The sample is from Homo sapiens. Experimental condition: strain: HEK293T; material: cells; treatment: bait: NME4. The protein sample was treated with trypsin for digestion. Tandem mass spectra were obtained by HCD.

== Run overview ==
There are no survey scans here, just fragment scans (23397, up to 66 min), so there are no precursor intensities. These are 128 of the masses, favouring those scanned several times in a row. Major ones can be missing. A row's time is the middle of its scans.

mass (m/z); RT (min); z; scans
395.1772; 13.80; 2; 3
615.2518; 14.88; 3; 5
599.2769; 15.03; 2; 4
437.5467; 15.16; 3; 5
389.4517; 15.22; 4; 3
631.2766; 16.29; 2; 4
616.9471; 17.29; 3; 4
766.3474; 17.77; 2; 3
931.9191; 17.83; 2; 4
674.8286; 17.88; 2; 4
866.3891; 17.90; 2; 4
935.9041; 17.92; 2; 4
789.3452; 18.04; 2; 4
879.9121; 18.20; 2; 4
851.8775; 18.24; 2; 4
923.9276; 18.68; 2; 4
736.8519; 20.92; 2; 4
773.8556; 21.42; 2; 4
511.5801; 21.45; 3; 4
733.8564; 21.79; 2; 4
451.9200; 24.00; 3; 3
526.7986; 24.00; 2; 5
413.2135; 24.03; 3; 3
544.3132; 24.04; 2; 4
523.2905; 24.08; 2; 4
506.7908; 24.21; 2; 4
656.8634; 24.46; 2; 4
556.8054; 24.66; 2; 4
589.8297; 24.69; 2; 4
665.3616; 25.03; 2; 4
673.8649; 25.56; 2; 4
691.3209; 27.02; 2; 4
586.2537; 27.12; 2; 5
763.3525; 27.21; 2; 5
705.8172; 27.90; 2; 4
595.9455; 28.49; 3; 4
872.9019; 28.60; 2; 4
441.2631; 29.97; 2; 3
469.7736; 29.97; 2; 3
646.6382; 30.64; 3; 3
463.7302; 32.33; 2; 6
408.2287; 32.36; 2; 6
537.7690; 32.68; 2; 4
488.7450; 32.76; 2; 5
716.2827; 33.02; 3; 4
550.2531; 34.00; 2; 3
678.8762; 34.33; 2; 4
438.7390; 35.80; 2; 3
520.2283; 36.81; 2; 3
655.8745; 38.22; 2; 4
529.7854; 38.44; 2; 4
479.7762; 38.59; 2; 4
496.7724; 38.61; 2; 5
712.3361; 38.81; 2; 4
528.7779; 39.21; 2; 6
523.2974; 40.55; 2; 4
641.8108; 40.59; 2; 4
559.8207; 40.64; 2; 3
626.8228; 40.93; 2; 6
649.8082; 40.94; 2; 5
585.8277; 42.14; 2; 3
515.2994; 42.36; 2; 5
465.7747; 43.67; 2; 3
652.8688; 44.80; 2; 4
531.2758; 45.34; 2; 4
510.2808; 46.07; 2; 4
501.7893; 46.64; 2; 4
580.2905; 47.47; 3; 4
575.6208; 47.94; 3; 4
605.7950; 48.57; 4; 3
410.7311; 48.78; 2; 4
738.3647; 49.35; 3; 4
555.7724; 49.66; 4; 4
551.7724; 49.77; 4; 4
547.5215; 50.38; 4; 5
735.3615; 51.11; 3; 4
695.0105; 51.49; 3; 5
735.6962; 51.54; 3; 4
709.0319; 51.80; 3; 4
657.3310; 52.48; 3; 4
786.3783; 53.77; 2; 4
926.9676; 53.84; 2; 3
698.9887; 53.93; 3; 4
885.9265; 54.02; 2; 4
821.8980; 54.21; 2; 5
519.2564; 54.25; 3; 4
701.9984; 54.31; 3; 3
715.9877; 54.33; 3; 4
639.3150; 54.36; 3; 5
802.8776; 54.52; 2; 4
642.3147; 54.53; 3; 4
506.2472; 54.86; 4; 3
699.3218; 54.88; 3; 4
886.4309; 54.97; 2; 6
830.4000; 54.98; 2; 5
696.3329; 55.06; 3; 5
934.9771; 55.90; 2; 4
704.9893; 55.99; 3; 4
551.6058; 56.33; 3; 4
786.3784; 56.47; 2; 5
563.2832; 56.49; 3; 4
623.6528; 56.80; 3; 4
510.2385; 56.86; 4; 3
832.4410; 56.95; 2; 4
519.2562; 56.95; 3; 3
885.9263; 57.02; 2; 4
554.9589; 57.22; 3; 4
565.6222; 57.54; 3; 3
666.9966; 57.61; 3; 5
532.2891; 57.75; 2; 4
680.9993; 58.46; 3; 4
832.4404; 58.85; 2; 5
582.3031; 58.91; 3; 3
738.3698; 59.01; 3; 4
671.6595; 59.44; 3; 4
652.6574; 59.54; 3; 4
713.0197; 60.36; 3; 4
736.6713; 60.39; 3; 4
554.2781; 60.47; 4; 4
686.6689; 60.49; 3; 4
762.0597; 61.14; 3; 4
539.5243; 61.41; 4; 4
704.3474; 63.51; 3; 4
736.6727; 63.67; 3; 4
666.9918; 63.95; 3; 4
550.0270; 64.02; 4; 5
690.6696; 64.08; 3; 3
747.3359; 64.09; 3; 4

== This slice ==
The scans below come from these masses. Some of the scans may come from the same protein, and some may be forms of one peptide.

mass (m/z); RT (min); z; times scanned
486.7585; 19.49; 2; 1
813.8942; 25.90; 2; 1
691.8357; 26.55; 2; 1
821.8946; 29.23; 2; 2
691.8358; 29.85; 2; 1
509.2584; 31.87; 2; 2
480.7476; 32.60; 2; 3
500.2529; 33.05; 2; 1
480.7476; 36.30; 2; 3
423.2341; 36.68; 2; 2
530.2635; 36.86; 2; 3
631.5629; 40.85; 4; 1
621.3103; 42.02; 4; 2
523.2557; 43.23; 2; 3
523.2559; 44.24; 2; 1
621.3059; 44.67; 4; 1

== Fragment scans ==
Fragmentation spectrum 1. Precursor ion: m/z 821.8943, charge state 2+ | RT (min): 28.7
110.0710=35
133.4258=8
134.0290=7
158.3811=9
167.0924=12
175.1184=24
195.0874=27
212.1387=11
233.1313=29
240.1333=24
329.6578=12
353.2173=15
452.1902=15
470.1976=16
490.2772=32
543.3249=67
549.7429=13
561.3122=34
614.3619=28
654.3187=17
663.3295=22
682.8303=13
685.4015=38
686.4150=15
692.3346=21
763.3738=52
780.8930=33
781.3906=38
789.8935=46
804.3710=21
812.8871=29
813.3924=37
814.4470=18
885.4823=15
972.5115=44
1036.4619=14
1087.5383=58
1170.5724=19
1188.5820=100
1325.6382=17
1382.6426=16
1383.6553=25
Ion assignments: y1 +R 175.1184, y5 543.3249, y6 +A 614.3619, y7 +A 685.4015, y8 +E 814.4470, y9 +A 885.4823, y10 +S 972.5115, y11 +D 1087.5383, y12 +T 1188.5820, y13 +H 1325.6382, y13 2+ 663.3295, y14 +G 1382.6426, y12-H2O 1170.5724, y13-H2O 2+ 654.3187, y14-H2O 2+ 682.8303, a2 233.1313, p-CH4SO 2+ 789.8935, p-H2O 2+ 812.8871, p-NH3 2+ 813.3924, GH-CO internal 167.0924, GH internal 195.0874, AAP internal 240.1333, immonium H 110.0710, y14 M+1 1383.6553
Leading candidate: M[+15.9949]IGHTDSAEAAPGTIR (99%)
Source protein: Nucleoside diphosphate kinase, mitochondrial (NME4, O00746)

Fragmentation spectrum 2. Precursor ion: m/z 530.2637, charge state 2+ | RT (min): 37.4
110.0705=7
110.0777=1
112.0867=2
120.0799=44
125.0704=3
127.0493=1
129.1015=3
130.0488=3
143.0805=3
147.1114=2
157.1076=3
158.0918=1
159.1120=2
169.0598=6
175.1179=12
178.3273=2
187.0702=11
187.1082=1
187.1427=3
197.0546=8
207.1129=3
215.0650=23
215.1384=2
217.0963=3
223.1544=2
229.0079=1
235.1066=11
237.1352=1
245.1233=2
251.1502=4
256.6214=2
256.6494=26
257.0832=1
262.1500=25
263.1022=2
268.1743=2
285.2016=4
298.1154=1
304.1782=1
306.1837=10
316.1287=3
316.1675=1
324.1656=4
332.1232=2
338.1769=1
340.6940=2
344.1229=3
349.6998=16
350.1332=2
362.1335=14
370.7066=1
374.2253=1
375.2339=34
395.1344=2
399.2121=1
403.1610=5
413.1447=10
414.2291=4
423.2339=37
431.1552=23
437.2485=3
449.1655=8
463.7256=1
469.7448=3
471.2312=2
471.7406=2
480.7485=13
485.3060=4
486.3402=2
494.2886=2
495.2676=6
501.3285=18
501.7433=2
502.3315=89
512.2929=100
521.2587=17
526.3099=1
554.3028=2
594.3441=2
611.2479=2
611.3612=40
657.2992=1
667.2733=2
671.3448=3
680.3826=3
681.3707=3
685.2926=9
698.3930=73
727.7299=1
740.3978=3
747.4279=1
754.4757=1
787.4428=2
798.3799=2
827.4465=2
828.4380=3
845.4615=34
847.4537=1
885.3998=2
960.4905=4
Ion assignments: y1 +R 175.1179, y2 +S 262.1500, y3 +I 375.2339, y4 +H 512.2929, y4 2+ 256.6494, y5 +V 611.3612, y5 2+ 306.1837, y6 +S 698.3930, y6 2+ 349.6998, y7 +F 845.4615, y7 2+ 423.2339, y8 +D 960.4905, y8 2+ 480.7485, b2 +[+42.0106]-GD 215.0650, b3 +F 362.1335, b4 +S 449.1655, b6 +VH 685.2926, b7 +I 798.3799, b8 +S 885.3998, y1-H2O 157.1076, y1-NH3 158.0918, y2-NH3 245.1233, y4-NH3 495.2676, y6-H2O 680.3826, y6-NH3 681.3707, y6-H2O 2+ 340.6940, y7-H2O 827.4465, y7-NH3 828.4380, y7-H2O 2+ 414.2291, y8-H2O 2+ 471.7406, b2-H2O 197.0546, b3-H2O 344.1229, b4-H2O 431.1552, a2 187.0702, a6 657.2992, p-H2O 2+ 521.2587, SV-CO internal 159.1120, SV internal 187.1082, FS-CO internal 207.1129, FS-H2O internal 217.0963, HI-CO internal 223.1544, FS internal 235.1066, VH internal 237.1352, HI internal 251.1502, DF internal 263.1022, SVH internal 324.1656, DFS-H2O internal 332.1232, DFS internal 350.1332, SVHI internal 437.2485, FSVH internal 471.2312, immonium H 110.0705, immonium R-NH3 112.0867, immonium F 120.0799
Leading candidate: [+42.0106]-GDFSVHISR (90%)
Source protein: Nucleoside diphosphate kinase, mitochondrial (NME4, O00746)

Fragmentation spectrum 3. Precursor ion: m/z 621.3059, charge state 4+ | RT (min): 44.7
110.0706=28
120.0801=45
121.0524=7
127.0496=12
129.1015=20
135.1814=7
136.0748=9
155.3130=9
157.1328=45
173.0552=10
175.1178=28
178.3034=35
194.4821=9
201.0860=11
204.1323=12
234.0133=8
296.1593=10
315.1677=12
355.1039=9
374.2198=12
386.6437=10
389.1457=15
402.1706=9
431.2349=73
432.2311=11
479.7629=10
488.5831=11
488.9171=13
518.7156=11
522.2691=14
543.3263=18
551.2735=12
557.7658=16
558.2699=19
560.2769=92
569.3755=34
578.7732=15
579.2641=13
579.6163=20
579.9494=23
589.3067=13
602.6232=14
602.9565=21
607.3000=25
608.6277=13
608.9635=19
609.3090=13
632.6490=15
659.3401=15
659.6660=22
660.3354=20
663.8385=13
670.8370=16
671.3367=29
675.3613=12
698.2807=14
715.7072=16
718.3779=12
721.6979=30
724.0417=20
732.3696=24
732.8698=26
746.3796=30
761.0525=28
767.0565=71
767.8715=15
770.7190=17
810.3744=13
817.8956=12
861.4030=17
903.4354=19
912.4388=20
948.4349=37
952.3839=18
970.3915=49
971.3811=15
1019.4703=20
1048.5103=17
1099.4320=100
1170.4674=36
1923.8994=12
Ion assignments: y1 +R 175.1178, y4 +GAQ 431.2349, y5 +E 560.2769, y6 +V 659.3401, y7 +S 746.3796, y8 +D 861.4030, y9 +S 948.4349, y10 +A 1019.4703, y11 2+ +H 578.7732, y18 3+ 659.6660, y20 3+ +SV 721.6979, y21 3+ +F 770.7190, b2 +GD 173.0552, b10 2+ 557.7658, b11 2+ +V 607.3000, b12 2+ +I 663.8385, b13 2+ +H 732.3696, b13 3+ 488.5831, b16 3+ +ASD 579.6163, b17 2+ +S 912.4388, b17 3+ 608.6277, b4-H2O 389.1457, b17-H2O 2+ 903.4354, immonium H 110.0706, immonium F 120.0801, b13 3+ M+1 488.9171, b10 2+ M+1 558.2699, b16 3+ M+1 579.9494, b17 3+ M+1 608.9635, b13 2+ M+1 732.8698
Leading candidate: GDFSVHISRN[+0.9840]VIHASDSVEGAQR (90%)
Source protein: Nucleoside diphosphate kinase, mitochondrial (NME4, O00746)

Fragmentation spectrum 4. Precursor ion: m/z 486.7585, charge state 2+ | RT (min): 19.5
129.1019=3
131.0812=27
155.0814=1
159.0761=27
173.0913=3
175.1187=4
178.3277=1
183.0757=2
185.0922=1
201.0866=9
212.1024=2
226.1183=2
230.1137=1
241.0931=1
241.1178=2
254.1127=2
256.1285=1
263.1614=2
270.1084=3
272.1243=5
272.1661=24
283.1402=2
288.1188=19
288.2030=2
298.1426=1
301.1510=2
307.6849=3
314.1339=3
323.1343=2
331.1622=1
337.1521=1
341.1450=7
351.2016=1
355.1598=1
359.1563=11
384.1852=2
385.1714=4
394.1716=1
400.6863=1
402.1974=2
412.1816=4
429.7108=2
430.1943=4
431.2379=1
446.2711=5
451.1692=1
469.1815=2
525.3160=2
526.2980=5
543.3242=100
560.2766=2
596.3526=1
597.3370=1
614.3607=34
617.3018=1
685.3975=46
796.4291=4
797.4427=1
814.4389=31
Against scan 1, the neutral mass is about 670.27 Da lighter. Recurring here: scan 1's y1, y5, y6, y7 and y8.
Ion assignments: y1 +R 175.1187, y2 +I 288.2030, y4 +GT 446.2711, y5 +P 543.3242, y5 2+ 272.1661, y6 +A 614.3607, y6 2+ 307.6849, y7 +A 685.3975, y8 +E 814.4389, b2 +SA 159.0761, b3 +E 288.1188, b4 +A 359.1563, b5 +A 430.1943, y5-H2O 525.3160, y5-NH3 526.2980, y5-H2O 2+ 263.1614, y6-H2O 596.3526, y6-NH3 597.3370, y8-H2O 796.4291, b3-H2O 270.1084, b4-H2O 341.1450, b5-H2O 412.1816, a2 131.0812, a4 331.1622, a5 402.1974, PG internal 155.0814, AE-CO internal 173.0913, AE-H2O internal 183.0757, AE internal 201.0866, APG internal 226.1183, AEA-H2O internal 254.1127, PGT internal 256.1285, AEA internal 272.1243
Leading candidate: SAEAAPGTIR (99%)
Source protein: Nucleoside diphosphate kinase, mitochondrial (NME4, O00746)

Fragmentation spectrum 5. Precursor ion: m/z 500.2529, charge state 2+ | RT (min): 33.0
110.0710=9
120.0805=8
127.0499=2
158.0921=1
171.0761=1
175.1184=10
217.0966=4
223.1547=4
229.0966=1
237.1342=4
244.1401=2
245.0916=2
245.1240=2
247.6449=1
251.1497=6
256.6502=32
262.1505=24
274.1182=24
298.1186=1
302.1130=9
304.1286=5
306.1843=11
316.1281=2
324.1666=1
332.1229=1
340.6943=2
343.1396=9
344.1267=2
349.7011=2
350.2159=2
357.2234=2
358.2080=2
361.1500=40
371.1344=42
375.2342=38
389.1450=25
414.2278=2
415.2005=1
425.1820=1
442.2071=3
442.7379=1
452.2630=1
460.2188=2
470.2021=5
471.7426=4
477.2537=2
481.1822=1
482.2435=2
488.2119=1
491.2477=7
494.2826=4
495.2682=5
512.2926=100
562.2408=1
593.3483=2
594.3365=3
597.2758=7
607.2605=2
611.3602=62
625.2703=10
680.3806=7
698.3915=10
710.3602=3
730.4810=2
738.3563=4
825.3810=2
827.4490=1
Ion assignments: none
Leading candidate: no peptide assigned

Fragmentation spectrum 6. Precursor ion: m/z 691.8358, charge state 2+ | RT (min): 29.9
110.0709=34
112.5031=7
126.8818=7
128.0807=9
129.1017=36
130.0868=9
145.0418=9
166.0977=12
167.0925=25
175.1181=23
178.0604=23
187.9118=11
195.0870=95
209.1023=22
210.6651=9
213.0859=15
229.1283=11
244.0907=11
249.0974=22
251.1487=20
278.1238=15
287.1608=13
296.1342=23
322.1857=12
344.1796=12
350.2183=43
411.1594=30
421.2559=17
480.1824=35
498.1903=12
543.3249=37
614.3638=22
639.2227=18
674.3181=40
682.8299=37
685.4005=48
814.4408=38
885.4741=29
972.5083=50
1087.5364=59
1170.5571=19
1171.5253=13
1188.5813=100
Relative to scan 4, the neutral mass is about 410.15 Da heavier. Shared peaks include scan 4's y1, y5, y6, y7 and y8.
Ion assignments: y1 +R 175.1181, y5 543.3249, y6 +A 614.3638, y7 +A 685.4005, y8 +E 814.4408, y9 +A 885.4741, y10 +S 972.5083, y11 +D 1087.5364, y12 +T 1188.5813, b2 +GH 195.0870, b3 +T 296.1342, b4 +D 411.1594, b5 +S 498.1903, y12-H2O 1170.5571, b3-H2O 278.1238, b5-H2O 480.1824, a2 167.0925, p-H2O 2+ 682.8299, immonium H 110.0709
Leading candidate: GHTDSAEAAPGTIR (99%)
Source protein: Nucleoside diphosphate kinase, mitochondrial (NME4, O00746)

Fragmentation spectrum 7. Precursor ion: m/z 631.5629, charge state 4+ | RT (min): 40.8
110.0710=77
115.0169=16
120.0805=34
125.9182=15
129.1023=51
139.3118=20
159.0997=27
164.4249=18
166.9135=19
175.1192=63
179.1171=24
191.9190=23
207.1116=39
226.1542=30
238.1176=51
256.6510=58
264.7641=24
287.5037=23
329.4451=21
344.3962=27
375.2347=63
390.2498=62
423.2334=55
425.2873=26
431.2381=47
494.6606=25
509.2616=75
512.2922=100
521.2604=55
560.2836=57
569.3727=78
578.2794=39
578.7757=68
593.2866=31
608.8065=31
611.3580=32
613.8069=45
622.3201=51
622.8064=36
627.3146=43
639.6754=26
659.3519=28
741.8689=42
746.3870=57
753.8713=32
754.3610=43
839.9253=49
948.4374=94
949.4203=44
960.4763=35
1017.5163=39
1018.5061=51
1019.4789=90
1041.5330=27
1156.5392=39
Ion assignments: y1 +R 175.1192, y4 +GAQ 431.2381, y5 +E 560.2836, y6 +V 659.3519, y7 +S 746.3870, y9 +SD 948.4374, y10 +A 1019.4789, y11 +H 1156.5392, y11 2+ 578.7757, y14 2+ +NVI 741.8689, b9 2+ 521.2604, b10 2+ +N 578.2794, b16 3+ 593.2866, p-NH3 4+ 627.3146, immonium H 110.0710, immonium F 120.0805
Leading candidate: [+42.0106]-GDFSVHISRNVIHASDSVEGAQR (35%)
Source protein: Nucleoside diphosphate kinase, mitochondrial (NME4, O00746), if the peptide is right

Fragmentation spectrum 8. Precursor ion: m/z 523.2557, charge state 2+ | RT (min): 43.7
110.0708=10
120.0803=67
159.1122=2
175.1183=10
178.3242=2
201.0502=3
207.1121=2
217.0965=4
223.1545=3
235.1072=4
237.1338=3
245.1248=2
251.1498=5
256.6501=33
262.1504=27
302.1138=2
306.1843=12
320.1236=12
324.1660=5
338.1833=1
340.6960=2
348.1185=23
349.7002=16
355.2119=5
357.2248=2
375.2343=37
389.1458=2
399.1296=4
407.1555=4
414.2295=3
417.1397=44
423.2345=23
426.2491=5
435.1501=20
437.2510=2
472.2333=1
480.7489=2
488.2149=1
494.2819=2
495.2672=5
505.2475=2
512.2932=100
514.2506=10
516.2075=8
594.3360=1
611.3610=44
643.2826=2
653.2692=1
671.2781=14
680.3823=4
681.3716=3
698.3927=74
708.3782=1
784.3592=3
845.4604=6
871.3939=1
Against scan 2, this peptide measures about 14.02 Da lighter. Shared peaks include that scan's y4 2+, y5, y5 2+, y6, y6 2+, y7, y7 2+ and y8 2+. Shifted by that mass: scan 2's b2 to 201.0502, b3 to 348.1185, b4 to 435.1501, b6 to 671.2781, b7 to 784.3592.
Ion assignments: y1 +R 175.1183, y2 +S 262.1504, y3 +I 375.2343, y4 +H 512.2932, y4 2+ 256.6501, y5 +V 611.3610, y5 2+ 306.1843, y6 +S 698.3927, y6 2+ 349.7002, y7 +F 845.4604, y7 2+ 423.2345, y8 2+ +D 480.7489, b2 +[+27.9949]-GD 201.0502, b3 +F 348.1185, b4 +S 435.1501, b6 +VH 671.2781, b7 +I 784.3592, b8 +S 871.3939, y2-NH3 245.1248, y3-H2O 357.2248, y4-H2O 494.2819, y4-NH3 495.2672, y5-NH3 594.3360, y6-H2O 680.3823, y6-NH3 681.3716, y6-H2O 2+ 340.6960, y7-H2O 2+ 414.2295, y8-NH3 2+ 472.2333, b4-H2O 417.1397, b5-H2O 516.2075, b6-H2O 653.2692, a3 320.1236, a4 407.1555, a6 643.2826, p-H2O 2+ 514.2506, FS-CO internal 207.1121, FS-H2O internal 217.0965, HI-CO internal 223.1545, FS internal 235.1072, VH internal 237.1338, HI internal 251.1498, SVH internal 324.1660, HIS internal 338.1833, SVHI internal 437.2510, immonium H 110.0708, immonium F 120.0803
Leading candidate: [+27.9949]-GDFSVHISR (90%)
Source protein: Nucleoside diphosphate kinase, mitochondrial (NME4, O00746)

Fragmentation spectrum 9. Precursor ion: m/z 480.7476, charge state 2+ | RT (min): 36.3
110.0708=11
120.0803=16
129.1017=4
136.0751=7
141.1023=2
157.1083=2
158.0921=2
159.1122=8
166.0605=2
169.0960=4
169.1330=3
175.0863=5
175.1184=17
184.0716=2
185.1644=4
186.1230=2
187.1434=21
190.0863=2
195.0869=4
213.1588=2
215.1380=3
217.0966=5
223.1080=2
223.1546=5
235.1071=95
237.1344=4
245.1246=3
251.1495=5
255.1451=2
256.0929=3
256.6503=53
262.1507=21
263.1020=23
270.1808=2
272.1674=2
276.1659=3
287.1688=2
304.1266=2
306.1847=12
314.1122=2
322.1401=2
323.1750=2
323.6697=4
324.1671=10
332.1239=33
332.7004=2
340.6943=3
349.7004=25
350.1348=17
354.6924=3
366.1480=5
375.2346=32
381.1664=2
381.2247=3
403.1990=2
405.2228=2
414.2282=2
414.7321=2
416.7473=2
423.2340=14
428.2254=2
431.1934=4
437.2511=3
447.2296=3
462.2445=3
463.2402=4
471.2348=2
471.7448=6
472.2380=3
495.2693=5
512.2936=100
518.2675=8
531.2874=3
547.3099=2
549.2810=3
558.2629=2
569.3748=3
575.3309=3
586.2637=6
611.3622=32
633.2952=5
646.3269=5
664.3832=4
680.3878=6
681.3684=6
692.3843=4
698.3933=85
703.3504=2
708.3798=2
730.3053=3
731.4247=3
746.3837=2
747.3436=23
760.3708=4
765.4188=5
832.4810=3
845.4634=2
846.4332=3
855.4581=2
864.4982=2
Against scan 8, this peptide measures about 85.02 Da lighter. The peaks in common include that scan's y4, y4 2+, y5, y5 2+, y6, y6 2+, y7 and y7 2+. Shifted by that mass: scan 8's b3 to 263.1020 (b2 here), b4 to 350.1348 (b3 here), b6 to 586.2637 (b5 here).
Ion assignments: y1 +R 175.1184, y2 +S 262.1507, y3 +I 375.2346, y4 +H 512.2936, y4 2+ 256.6503, y5 +V 611.3622, y5 2+ 306.1847, y6 +S 698.3933, y6 2+ 349.7004, y7 +F 845.4634, y7 2+ 423.2340, b2 +DF 263.1020, b3 +S 350.1348, b5 +VH 586.2637, y1-H2O 157.1083, y1-NH3 158.0921, y2-NH3 245.1246, y4-NH3 495.2693, y6-H2O 680.3878, y6-NH3 681.3684, y6-H2O 2+ 340.6943, y7-H2O 2+ 414.2282, b3-H2O 332.1239, b4-H2O 431.1934, a2 235.1071, a3 322.1401, a5 558.2629, p-H2O 2+ 471.7448, p-NH3 2+ 472.2380, HI-CO internal 223.1546, VH internal 237.1344, HI internal 251.1495, SVH internal 324.1671, SVHI internal 437.2511, FSVH internal 471.2348, immonium H 110.0708, immonium F 120.0803
Leading candidate: DFSVHISR (99%)
Source protein: Nucleoside diphosphate kinase, mitochondrial (NME4, O00746)

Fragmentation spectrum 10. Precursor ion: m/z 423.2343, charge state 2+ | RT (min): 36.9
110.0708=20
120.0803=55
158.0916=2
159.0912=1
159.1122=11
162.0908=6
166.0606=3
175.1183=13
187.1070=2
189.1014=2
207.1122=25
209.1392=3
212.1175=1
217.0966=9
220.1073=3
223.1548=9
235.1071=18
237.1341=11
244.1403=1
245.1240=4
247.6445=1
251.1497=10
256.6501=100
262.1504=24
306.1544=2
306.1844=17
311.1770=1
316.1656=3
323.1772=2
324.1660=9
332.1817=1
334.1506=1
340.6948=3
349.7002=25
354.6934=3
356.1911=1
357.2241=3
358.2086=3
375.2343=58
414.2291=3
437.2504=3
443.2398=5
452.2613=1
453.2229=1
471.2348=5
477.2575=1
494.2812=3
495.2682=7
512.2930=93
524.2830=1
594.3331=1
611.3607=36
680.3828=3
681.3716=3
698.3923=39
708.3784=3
Compared with scan 9, the neutral mass is about 115.03 Da lighter. Shared peaks include that scan's y2, y3, y4, y4 2+, y5, y5 2+, y6 and y6 2+. Moved by the same mass: that scan's b3 to 235.1071 (b2 here), b5 to 471.2348 (b4 here).
Ion assignments: y1 +R 175.1183, y2 +S 262.1504, y3 +I 375.2343, y4 +H 512.2930, y4 2+ 256.6501, y5 +V 611.3607, y5 2+ 306.1844, y6 +S 698.3923, y6 2+ 349.7002, b2 +FS 235.1071, b4 +VH 471.2348, y1-NH3 158.0916, y2-H2O 244.1403, y2-NH3 245.1240, y3-H2O 357.2241, y3-NH3 358.2086, y4-H2O 494.2812, y4-NH3 495.2682, y4-H2O 2+ 247.6445, y5-NH3 594.3331, y6-H2O 680.3828, y6-NH3 681.3716, y6-H2O 2+ 340.6948, b2-H2O 217.0966, b3-H2O 316.1656, b4-H2O 453.2229, a2 207.1122, a4 443.2398, p-H2O 2+ 414.2291, SV-CO internal 159.1122, SV internal 187.1070, VH-CO internal 209.1392, HI-CO internal 223.1548, VH internal 237.1341, HI internal 251.1497, SVH-H2O internal 306.1544, SVH internal 324.1660, SVHI internal 437.2504, immonium H 110.0708, immonium F 120.0803
Leading candidate: FSVHISR (99%)
Source protein: Nucleoside diphosphate kinase, mitochondrial (NME4, O00746)

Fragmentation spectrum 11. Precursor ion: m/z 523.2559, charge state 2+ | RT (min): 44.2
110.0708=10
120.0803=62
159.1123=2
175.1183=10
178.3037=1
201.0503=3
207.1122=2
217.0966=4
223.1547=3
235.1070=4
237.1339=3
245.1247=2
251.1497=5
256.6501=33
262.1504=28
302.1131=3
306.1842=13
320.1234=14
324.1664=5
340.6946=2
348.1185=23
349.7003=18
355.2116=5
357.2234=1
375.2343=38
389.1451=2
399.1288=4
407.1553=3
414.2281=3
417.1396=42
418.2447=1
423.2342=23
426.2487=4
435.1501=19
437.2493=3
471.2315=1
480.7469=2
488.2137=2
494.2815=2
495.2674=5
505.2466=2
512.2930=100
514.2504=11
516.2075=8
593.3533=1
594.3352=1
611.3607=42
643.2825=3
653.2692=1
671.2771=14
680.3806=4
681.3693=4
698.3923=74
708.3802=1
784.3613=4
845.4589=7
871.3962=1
The same precursor as scan 8. Shared peaks include that scan's y4 2+, y5, y5 2+, y6, y6 2+, y7, y7 2+ and y8 2+.
Ion assignments: y1 +R 175.1183, y2 +S 262.1504, y3 +I 375.2343, y4 +H 512.2930, y4 2+ 256.6501, y5 +V 611.3607, y5 2+ 306.1842, y6 +S 698.3923, y6 2+ 349.7003, y7 +F 845.4589, y7 2+ 423.2342, y8 2+ +D 480.7469, b2 +[+27.9949]-GD 201.0503, b3 +F 348.1185, b4 +S 435.1501, b6 +VH 671.2771, b7 +I 784.3613, b8 +S 871.3962, y2-NH3 245.1247, y3-H2O 357.2234, y4-H2O 494.2815, y4-NH3 495.2674, y5-H2O 593.3533, y5-NH3 594.3352, y6-H2O 680.3806, y6-NH3 681.3693, y6-H2O 2+ 340.6946, y7-H2O 2+ 414.2281, b4-H2O 417.1396, b5-H2O 516.2075, b6-H2O 653.2692, a3 320.1234, a4 407.1553, a6 643.2825, p-H2O 2+ 514.2504, FS-CO internal 207.1122, FS-H2O internal 217.0966, HI-CO internal 223.1547, FS internal 235.1070, VH internal 237.1339, HI internal 251.1497, SVH internal 324.1664, SVHI internal 437.2493, FSVH internal 471.2315, immonium H 110.0708, immonium F 120.0803
Leading candidate: [+27.9949]-GDFSVHISR (90%)
Source protein: Nucleoside diphosphate kinase, mitochondrial (NME4, O00746)

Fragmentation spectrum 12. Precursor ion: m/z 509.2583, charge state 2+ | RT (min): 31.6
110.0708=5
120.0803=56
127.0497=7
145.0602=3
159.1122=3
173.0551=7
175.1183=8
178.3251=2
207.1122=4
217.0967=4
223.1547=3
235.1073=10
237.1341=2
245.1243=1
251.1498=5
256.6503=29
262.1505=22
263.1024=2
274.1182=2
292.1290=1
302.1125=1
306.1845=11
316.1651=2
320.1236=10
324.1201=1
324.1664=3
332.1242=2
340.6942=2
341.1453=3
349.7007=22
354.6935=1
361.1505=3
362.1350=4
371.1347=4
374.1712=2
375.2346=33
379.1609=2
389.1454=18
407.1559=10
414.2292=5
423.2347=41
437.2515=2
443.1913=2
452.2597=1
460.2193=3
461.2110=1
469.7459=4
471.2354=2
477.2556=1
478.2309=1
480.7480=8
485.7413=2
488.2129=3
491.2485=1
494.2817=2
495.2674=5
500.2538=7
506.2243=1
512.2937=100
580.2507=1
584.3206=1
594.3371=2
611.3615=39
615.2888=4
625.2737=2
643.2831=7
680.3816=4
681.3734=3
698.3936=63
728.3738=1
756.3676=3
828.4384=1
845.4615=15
Relative to scan 8, this peptide measures about 27.99 Da lighter. Recurring here: scan 8's y4 2+, y5, y5 2+, y6, y6 2+, y7, y7 2+ and y8 2+. Moved by the same mass: that scan's b2 to 173.0551, b3 to 320.1236, b4 to 407.1559, b6 to 643.2831, b7 to 756.3676.
Ion assignments: y1 +R 175.1183, y2 +S 262.1505, y3 +I 375.2346, y4 +H 512.2937, y4 2+ 256.6503, y5 +V 611.3615, y5 2+ 306.1845, y6 +S 698.3936, y6 2+ 349.7007, y7 +F 845.4615, y7 2+ 423.2347, y8 2+ +D 480.7480, b2 +GD 173.0551, b3 +F 320.1236, b4 +S 407.1559, b5 +V 506.2243, b6 +H 643.2831, b7 +I 756.3676, y2-NH3 245.1243, y4-H2O 494.2817, y4-NH3 495.2674, y5-NH3 594.3371, y6-H2O 680.3816, y6-NH3 681.3734, y6-H2O 2+ 340.6942, y7-NH3 828.4384, y7-H2O 2+ 414.2292, b3-H2O 302.1125, b4-H2O 389.1454, b5-H2O 488.2129, b6-H2O 625.2737, a2 145.0602, a3 292.1290, a4 379.1609, a5 478.2309, a6 615.2888, a7 728.3738, p-H2O 2+ 500.2538, FS-CO internal 207.1122, FS-H2O internal 217.0967, HI-CO internal 223.1547, FS internal 235.1073, VH internal 237.1341, HI internal 251.1498, DF internal 263.1024, SVH internal 324.1664, SVHI internal 437.2515, FSVH internal 471.2354, immonium H 110.0708, immonium F 120.0803
Leading candidate: GDFSVHISR (99%)
Source protein: Nucleoside diphosphate kinase, mitochondrial (NME4, O00746)

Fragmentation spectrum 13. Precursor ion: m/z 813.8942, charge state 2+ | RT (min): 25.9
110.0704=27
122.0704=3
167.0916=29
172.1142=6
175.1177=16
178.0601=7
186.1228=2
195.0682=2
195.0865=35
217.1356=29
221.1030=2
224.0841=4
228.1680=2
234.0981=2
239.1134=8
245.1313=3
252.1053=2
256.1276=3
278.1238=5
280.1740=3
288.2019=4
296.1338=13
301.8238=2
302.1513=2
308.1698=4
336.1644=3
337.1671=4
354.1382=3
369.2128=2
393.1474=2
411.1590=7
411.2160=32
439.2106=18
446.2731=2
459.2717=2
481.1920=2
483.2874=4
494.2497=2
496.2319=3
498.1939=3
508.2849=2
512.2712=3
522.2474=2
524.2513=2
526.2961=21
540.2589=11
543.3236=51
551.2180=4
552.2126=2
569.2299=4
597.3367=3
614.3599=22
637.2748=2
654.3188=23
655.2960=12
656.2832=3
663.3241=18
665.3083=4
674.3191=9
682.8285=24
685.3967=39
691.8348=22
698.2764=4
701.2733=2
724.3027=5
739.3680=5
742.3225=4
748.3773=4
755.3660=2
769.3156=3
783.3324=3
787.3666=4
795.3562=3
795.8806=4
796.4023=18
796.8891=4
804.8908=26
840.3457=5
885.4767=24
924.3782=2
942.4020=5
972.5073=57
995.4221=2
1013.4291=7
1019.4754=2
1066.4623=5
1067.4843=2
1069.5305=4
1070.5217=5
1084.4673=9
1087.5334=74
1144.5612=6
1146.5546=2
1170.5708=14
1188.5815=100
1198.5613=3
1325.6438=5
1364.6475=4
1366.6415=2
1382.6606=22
Against scan 1, the neutral mass is about 16.00 Da lighter. Recurring here: that scan's y7, y9, y10, y11, y12, y13, y13 2+ and y14.
Ion assignments: y1 +R 175.1177, y2 +I 288.2019, y4 +GT 446.2731, y5 +P 543.3236, y6 +A 614.3599, y7 +A 685.3967, y9 +AE 885.4767, y10 +S 972.5073, y11 +D 1087.5334, y12 +T 1188.5815, y13 +H 1325.6438, y13 2+ 663.3241, y14 +G 1382.6606, y14 2+ 691.8348, y15 2+ +I 748.3773, b2 +MI 245.1313, b3 +G 302.1513, b4 +H 439.2106, b5 +T 540.2589, b7 +DS 742.3225, b9 +AE 942.4020, b10 +A 1013.4291, b11 +A 1084.4673, y5-NH3 526.2961, y6-NH3 597.3367, y11-H2O 1069.5305, y12-H2O 1170.5708, y13-H2O 2+ 654.3188, y14-H2O 1364.6475, y14-H2O 2+ 682.8285, y15-H2O 2+ 739.3680, b5-H2O 522.2474, b6-H2O 637.2748, b7-H2O 724.3027, b9-H2O 924.3782, b10-H2O 995.4221, b11-H2O 1066.4623, a2 217.1356, a4 411.2160, p-H2O 2+ 804.8908, GH-CO internal 167.0916, GH internal 195.0865, HT-H2O internal 221.1030, HT internal 239.1134, PGT internal 256.1276, GHT-H2O internal 278.1238, GHT internal 296.1338, IGH internal 308.1698, HTD internal 354.1382, PGTI internal 369.2128, GHTD internal 411.1590, immonium H 110.0704
Leading candidate: MIGHTDSAEAAPGTIR (99%)
Source protein: Nucleoside diphosphate kinase, mitochondrial (NME4, O00746)

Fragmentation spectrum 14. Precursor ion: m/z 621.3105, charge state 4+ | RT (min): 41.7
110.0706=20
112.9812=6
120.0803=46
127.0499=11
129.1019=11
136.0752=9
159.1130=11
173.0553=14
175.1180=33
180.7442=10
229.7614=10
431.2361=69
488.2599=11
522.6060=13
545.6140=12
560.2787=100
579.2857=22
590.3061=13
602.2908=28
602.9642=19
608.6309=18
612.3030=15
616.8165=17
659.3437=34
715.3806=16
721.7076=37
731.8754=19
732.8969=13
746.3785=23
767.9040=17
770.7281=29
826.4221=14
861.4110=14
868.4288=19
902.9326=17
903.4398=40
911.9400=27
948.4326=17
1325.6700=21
Ion assignments: y1 +R 175.1180, y4 +GAQ 431.2361, y5 +E 560.2787, y6 +V 659.3437, y7 +S 746.3785, y8 +D 861.4110, y9 +S 948.4326, b2 +GD 173.0553, b12 1325.6700, b13 2+ +H 731.8754, b13 3+ 488.2599, b16 2+ +ASD 868.4288, b16 3+ 579.2857, b17 2+ +S 911.9400, b17-H2O 2+ 902.9326, b17-NH3 2+ 903.4398, immonium H 110.0706, immonium F 120.0803
Leading candidate: GDFSVHISRNVIHASDSVEGAQR isolated at M+1 (90%)
Source protein: Nucleoside diphosphate kinase, mitochondrial (NME4, O00746)

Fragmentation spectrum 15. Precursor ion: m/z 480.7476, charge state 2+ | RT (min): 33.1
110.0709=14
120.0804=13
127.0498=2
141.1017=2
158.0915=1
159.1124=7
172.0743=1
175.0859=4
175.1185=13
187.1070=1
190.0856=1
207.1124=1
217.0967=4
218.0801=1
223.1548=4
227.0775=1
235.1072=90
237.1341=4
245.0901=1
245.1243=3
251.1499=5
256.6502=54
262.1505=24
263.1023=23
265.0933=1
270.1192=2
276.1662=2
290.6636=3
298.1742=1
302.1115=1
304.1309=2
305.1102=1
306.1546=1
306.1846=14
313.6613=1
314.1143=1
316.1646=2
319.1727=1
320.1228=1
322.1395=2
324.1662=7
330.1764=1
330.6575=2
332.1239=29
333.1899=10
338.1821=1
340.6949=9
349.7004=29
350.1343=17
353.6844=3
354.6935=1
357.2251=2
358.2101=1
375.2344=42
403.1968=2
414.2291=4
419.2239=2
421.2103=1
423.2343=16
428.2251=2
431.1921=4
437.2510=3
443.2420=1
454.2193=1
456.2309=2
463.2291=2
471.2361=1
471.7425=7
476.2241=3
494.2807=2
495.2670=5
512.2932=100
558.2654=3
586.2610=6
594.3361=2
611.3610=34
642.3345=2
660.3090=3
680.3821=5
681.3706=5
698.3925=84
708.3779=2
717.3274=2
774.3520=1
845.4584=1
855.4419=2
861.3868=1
Same precursor as scan 9, but 3 min earlier. Shared peaks include that scan's y4, y4 2+, y5, y5 2+, y6, y6 2+, y7 and y7 2+.
Ion assignments: y1 +R 175.1185, y2 +S 262.1505, y3 +I 375.2344, y4 +H 512.2932, y4 2+ 256.6502, y5 +V 611.3610, y5 2+ 306.1846, y6 +S 698.3925, y6 2+ 349.7004, y7 +F 845.4584, y7 2+ 423.2343, b2 +DF 263.1023, b3 +S 350.1343, b5 +VH 586.2610, y1-NH3 158.0915, y2-NH3 245.1243, y3-H2O 357.2251, y3-NH3 358.2101, y4-H2O 494.2807, y4-NH3 495.2670, y5-NH3 594.3361, y6-H2O 680.3821, y6-NH3 681.3706, y6-H2O 2+ 340.6949, y7-H2O 2+ 414.2291, b2-H2O 245.0901, b3-H2O 332.1239, b4-H2O 431.1921, a2 235.1072, a3 322.1395, a5 558.2654, p-H2O 2+ 471.7425, SV-CO internal 159.1124, SV internal 187.1070, HI-CO internal 223.1548, VH internal 237.1341, HI internal 251.1499, SVH-H2O internal 306.1546, SVH internal 324.1662, HIS internal 338.1821, SVHI internal 437.2510, FSVH internal 471.2361, immonium H 110.0709, immonium F 120.0804
Leading candidate: DFSVHISR (99%)
Source protein: Nucleoside diphosphate kinase, mitochondrial (NME4, O00746)

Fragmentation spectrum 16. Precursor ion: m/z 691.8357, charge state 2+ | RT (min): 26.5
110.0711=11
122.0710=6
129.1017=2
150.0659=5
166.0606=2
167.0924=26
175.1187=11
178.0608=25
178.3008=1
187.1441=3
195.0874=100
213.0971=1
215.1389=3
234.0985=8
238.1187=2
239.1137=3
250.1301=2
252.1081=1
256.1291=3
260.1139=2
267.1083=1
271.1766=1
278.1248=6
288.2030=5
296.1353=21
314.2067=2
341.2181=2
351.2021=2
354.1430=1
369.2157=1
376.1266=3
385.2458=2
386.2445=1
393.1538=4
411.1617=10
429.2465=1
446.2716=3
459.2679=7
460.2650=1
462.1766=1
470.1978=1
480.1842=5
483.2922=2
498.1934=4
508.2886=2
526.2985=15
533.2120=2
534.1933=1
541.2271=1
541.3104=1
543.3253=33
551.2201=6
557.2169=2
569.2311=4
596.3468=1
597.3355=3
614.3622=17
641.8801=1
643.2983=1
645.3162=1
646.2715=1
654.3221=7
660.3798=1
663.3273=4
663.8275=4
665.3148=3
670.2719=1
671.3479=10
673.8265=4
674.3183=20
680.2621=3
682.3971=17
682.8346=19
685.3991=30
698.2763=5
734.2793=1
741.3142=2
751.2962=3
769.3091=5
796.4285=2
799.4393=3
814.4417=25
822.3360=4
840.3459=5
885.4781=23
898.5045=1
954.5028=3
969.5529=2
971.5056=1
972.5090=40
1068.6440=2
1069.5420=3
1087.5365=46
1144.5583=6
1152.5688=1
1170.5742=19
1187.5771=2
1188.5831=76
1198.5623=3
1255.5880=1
The same precursor as scan 6, but 3 min earlier. Shared peaks include that scan's y5, y6, y7, y8, y9, y10, y11 and y12.
Ion assignments: y1 +R 175.1187, y2 +I 288.2030, y4 +GT 446.2716, y5 +P 543.3253, y6 +A 614.3622, y7 +A 685.3991, y8 +E 814.4417, y9 +A 885.4781, y10 +S 972.5090, y11 +D 1087.5365, y12 +T 1188.5831, y13 2+ +H 663.3273, b2 +GH 195.0874, b3 +T 296.1353, b4 +D 411.1617, b5 +S 498.1934, b6 +A 569.2311, b7 +E 698.2763, b8 +A 769.3091, b9 +A 840.3459, y2-NH3 271.1766, y4-NH3 429.2465, y5-NH3 526.2985, y6-H2O 596.3468, y6-NH3 597.3355, y8-H2O 796.4285, y10-H2O 954.5028, y12-H2O 1170.5742, y13-H2O 2+ 654.3221, b3-H2O 278.1248, b4-H2O 393.1538, b5-H2O 480.1842, b6-H2O 551.2201, b7-H2O 680.2621, b8-H2O 751.2962, b9-H2O 822.3360, a2 167.0924, a5 470.1978, a8 741.3142, p-H2O 2+ 682.8346, TI-CO internal 187.1441, TI internal 215.1389, PGT-H2O internal 238.1187, HT internal 239.1137, PGT internal 256.1291, HTD internal 354.1430, PGTI internal 369.2157, immonium H 110.0711, y13 2+ M+1 663.8275
Leading candidate: GHTDSAEAAPGTIR (99%)
Source protein: Nucleoside diphosphate kinase, mitochondrial (NME4, O00746)

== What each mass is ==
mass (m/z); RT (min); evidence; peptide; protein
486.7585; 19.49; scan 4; SAEAAPGTIR; NME4
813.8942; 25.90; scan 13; MIGHTDSAEAAPGTIR; NME4
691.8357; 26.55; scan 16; GHTDSAEAAPGTIR; NME4
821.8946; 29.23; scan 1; M[+15.9949]IGHTDSAEAAPGTIR; NME4
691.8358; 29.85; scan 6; GHTDSAEAAPGTIR; NME4
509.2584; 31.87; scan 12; GDFSVHISR; NME4
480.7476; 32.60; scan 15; DFSVHISR; NME4
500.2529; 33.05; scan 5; not assigned; -
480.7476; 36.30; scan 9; DFSVHISR; NME4
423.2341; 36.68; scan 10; FSVHISR; NME4
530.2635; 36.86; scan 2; [+42.0106]-GDFSVHISR; NME4
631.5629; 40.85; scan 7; [+42.0106]-GDFSVHISRNVIHASDSVEGAQR (only a guess); NME4, if the peptide is right
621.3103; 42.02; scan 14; GDFSVHISRNVIHASDSVEGAQR isolated at M+1; NME4
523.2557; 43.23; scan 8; [+27.9949]-GDFSVHISR; NME4
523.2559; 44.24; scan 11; [+27.9949]-GDFSVHISR; NME4
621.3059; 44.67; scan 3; GDFSVHISRN[+0.9840]VIHASDSVEGAQR; NME4

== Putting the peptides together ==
- Scans 1, 2, 3, 4, 6, 8, 9, 10, 11, 12, 13, 14, 15 and 16: 7 peptides of Nucleoside diphosphate kinase, mitochondrial (NME4, O00746). These scans cover residues 123-161 of its 187 residues. Scan 7 may belong here too.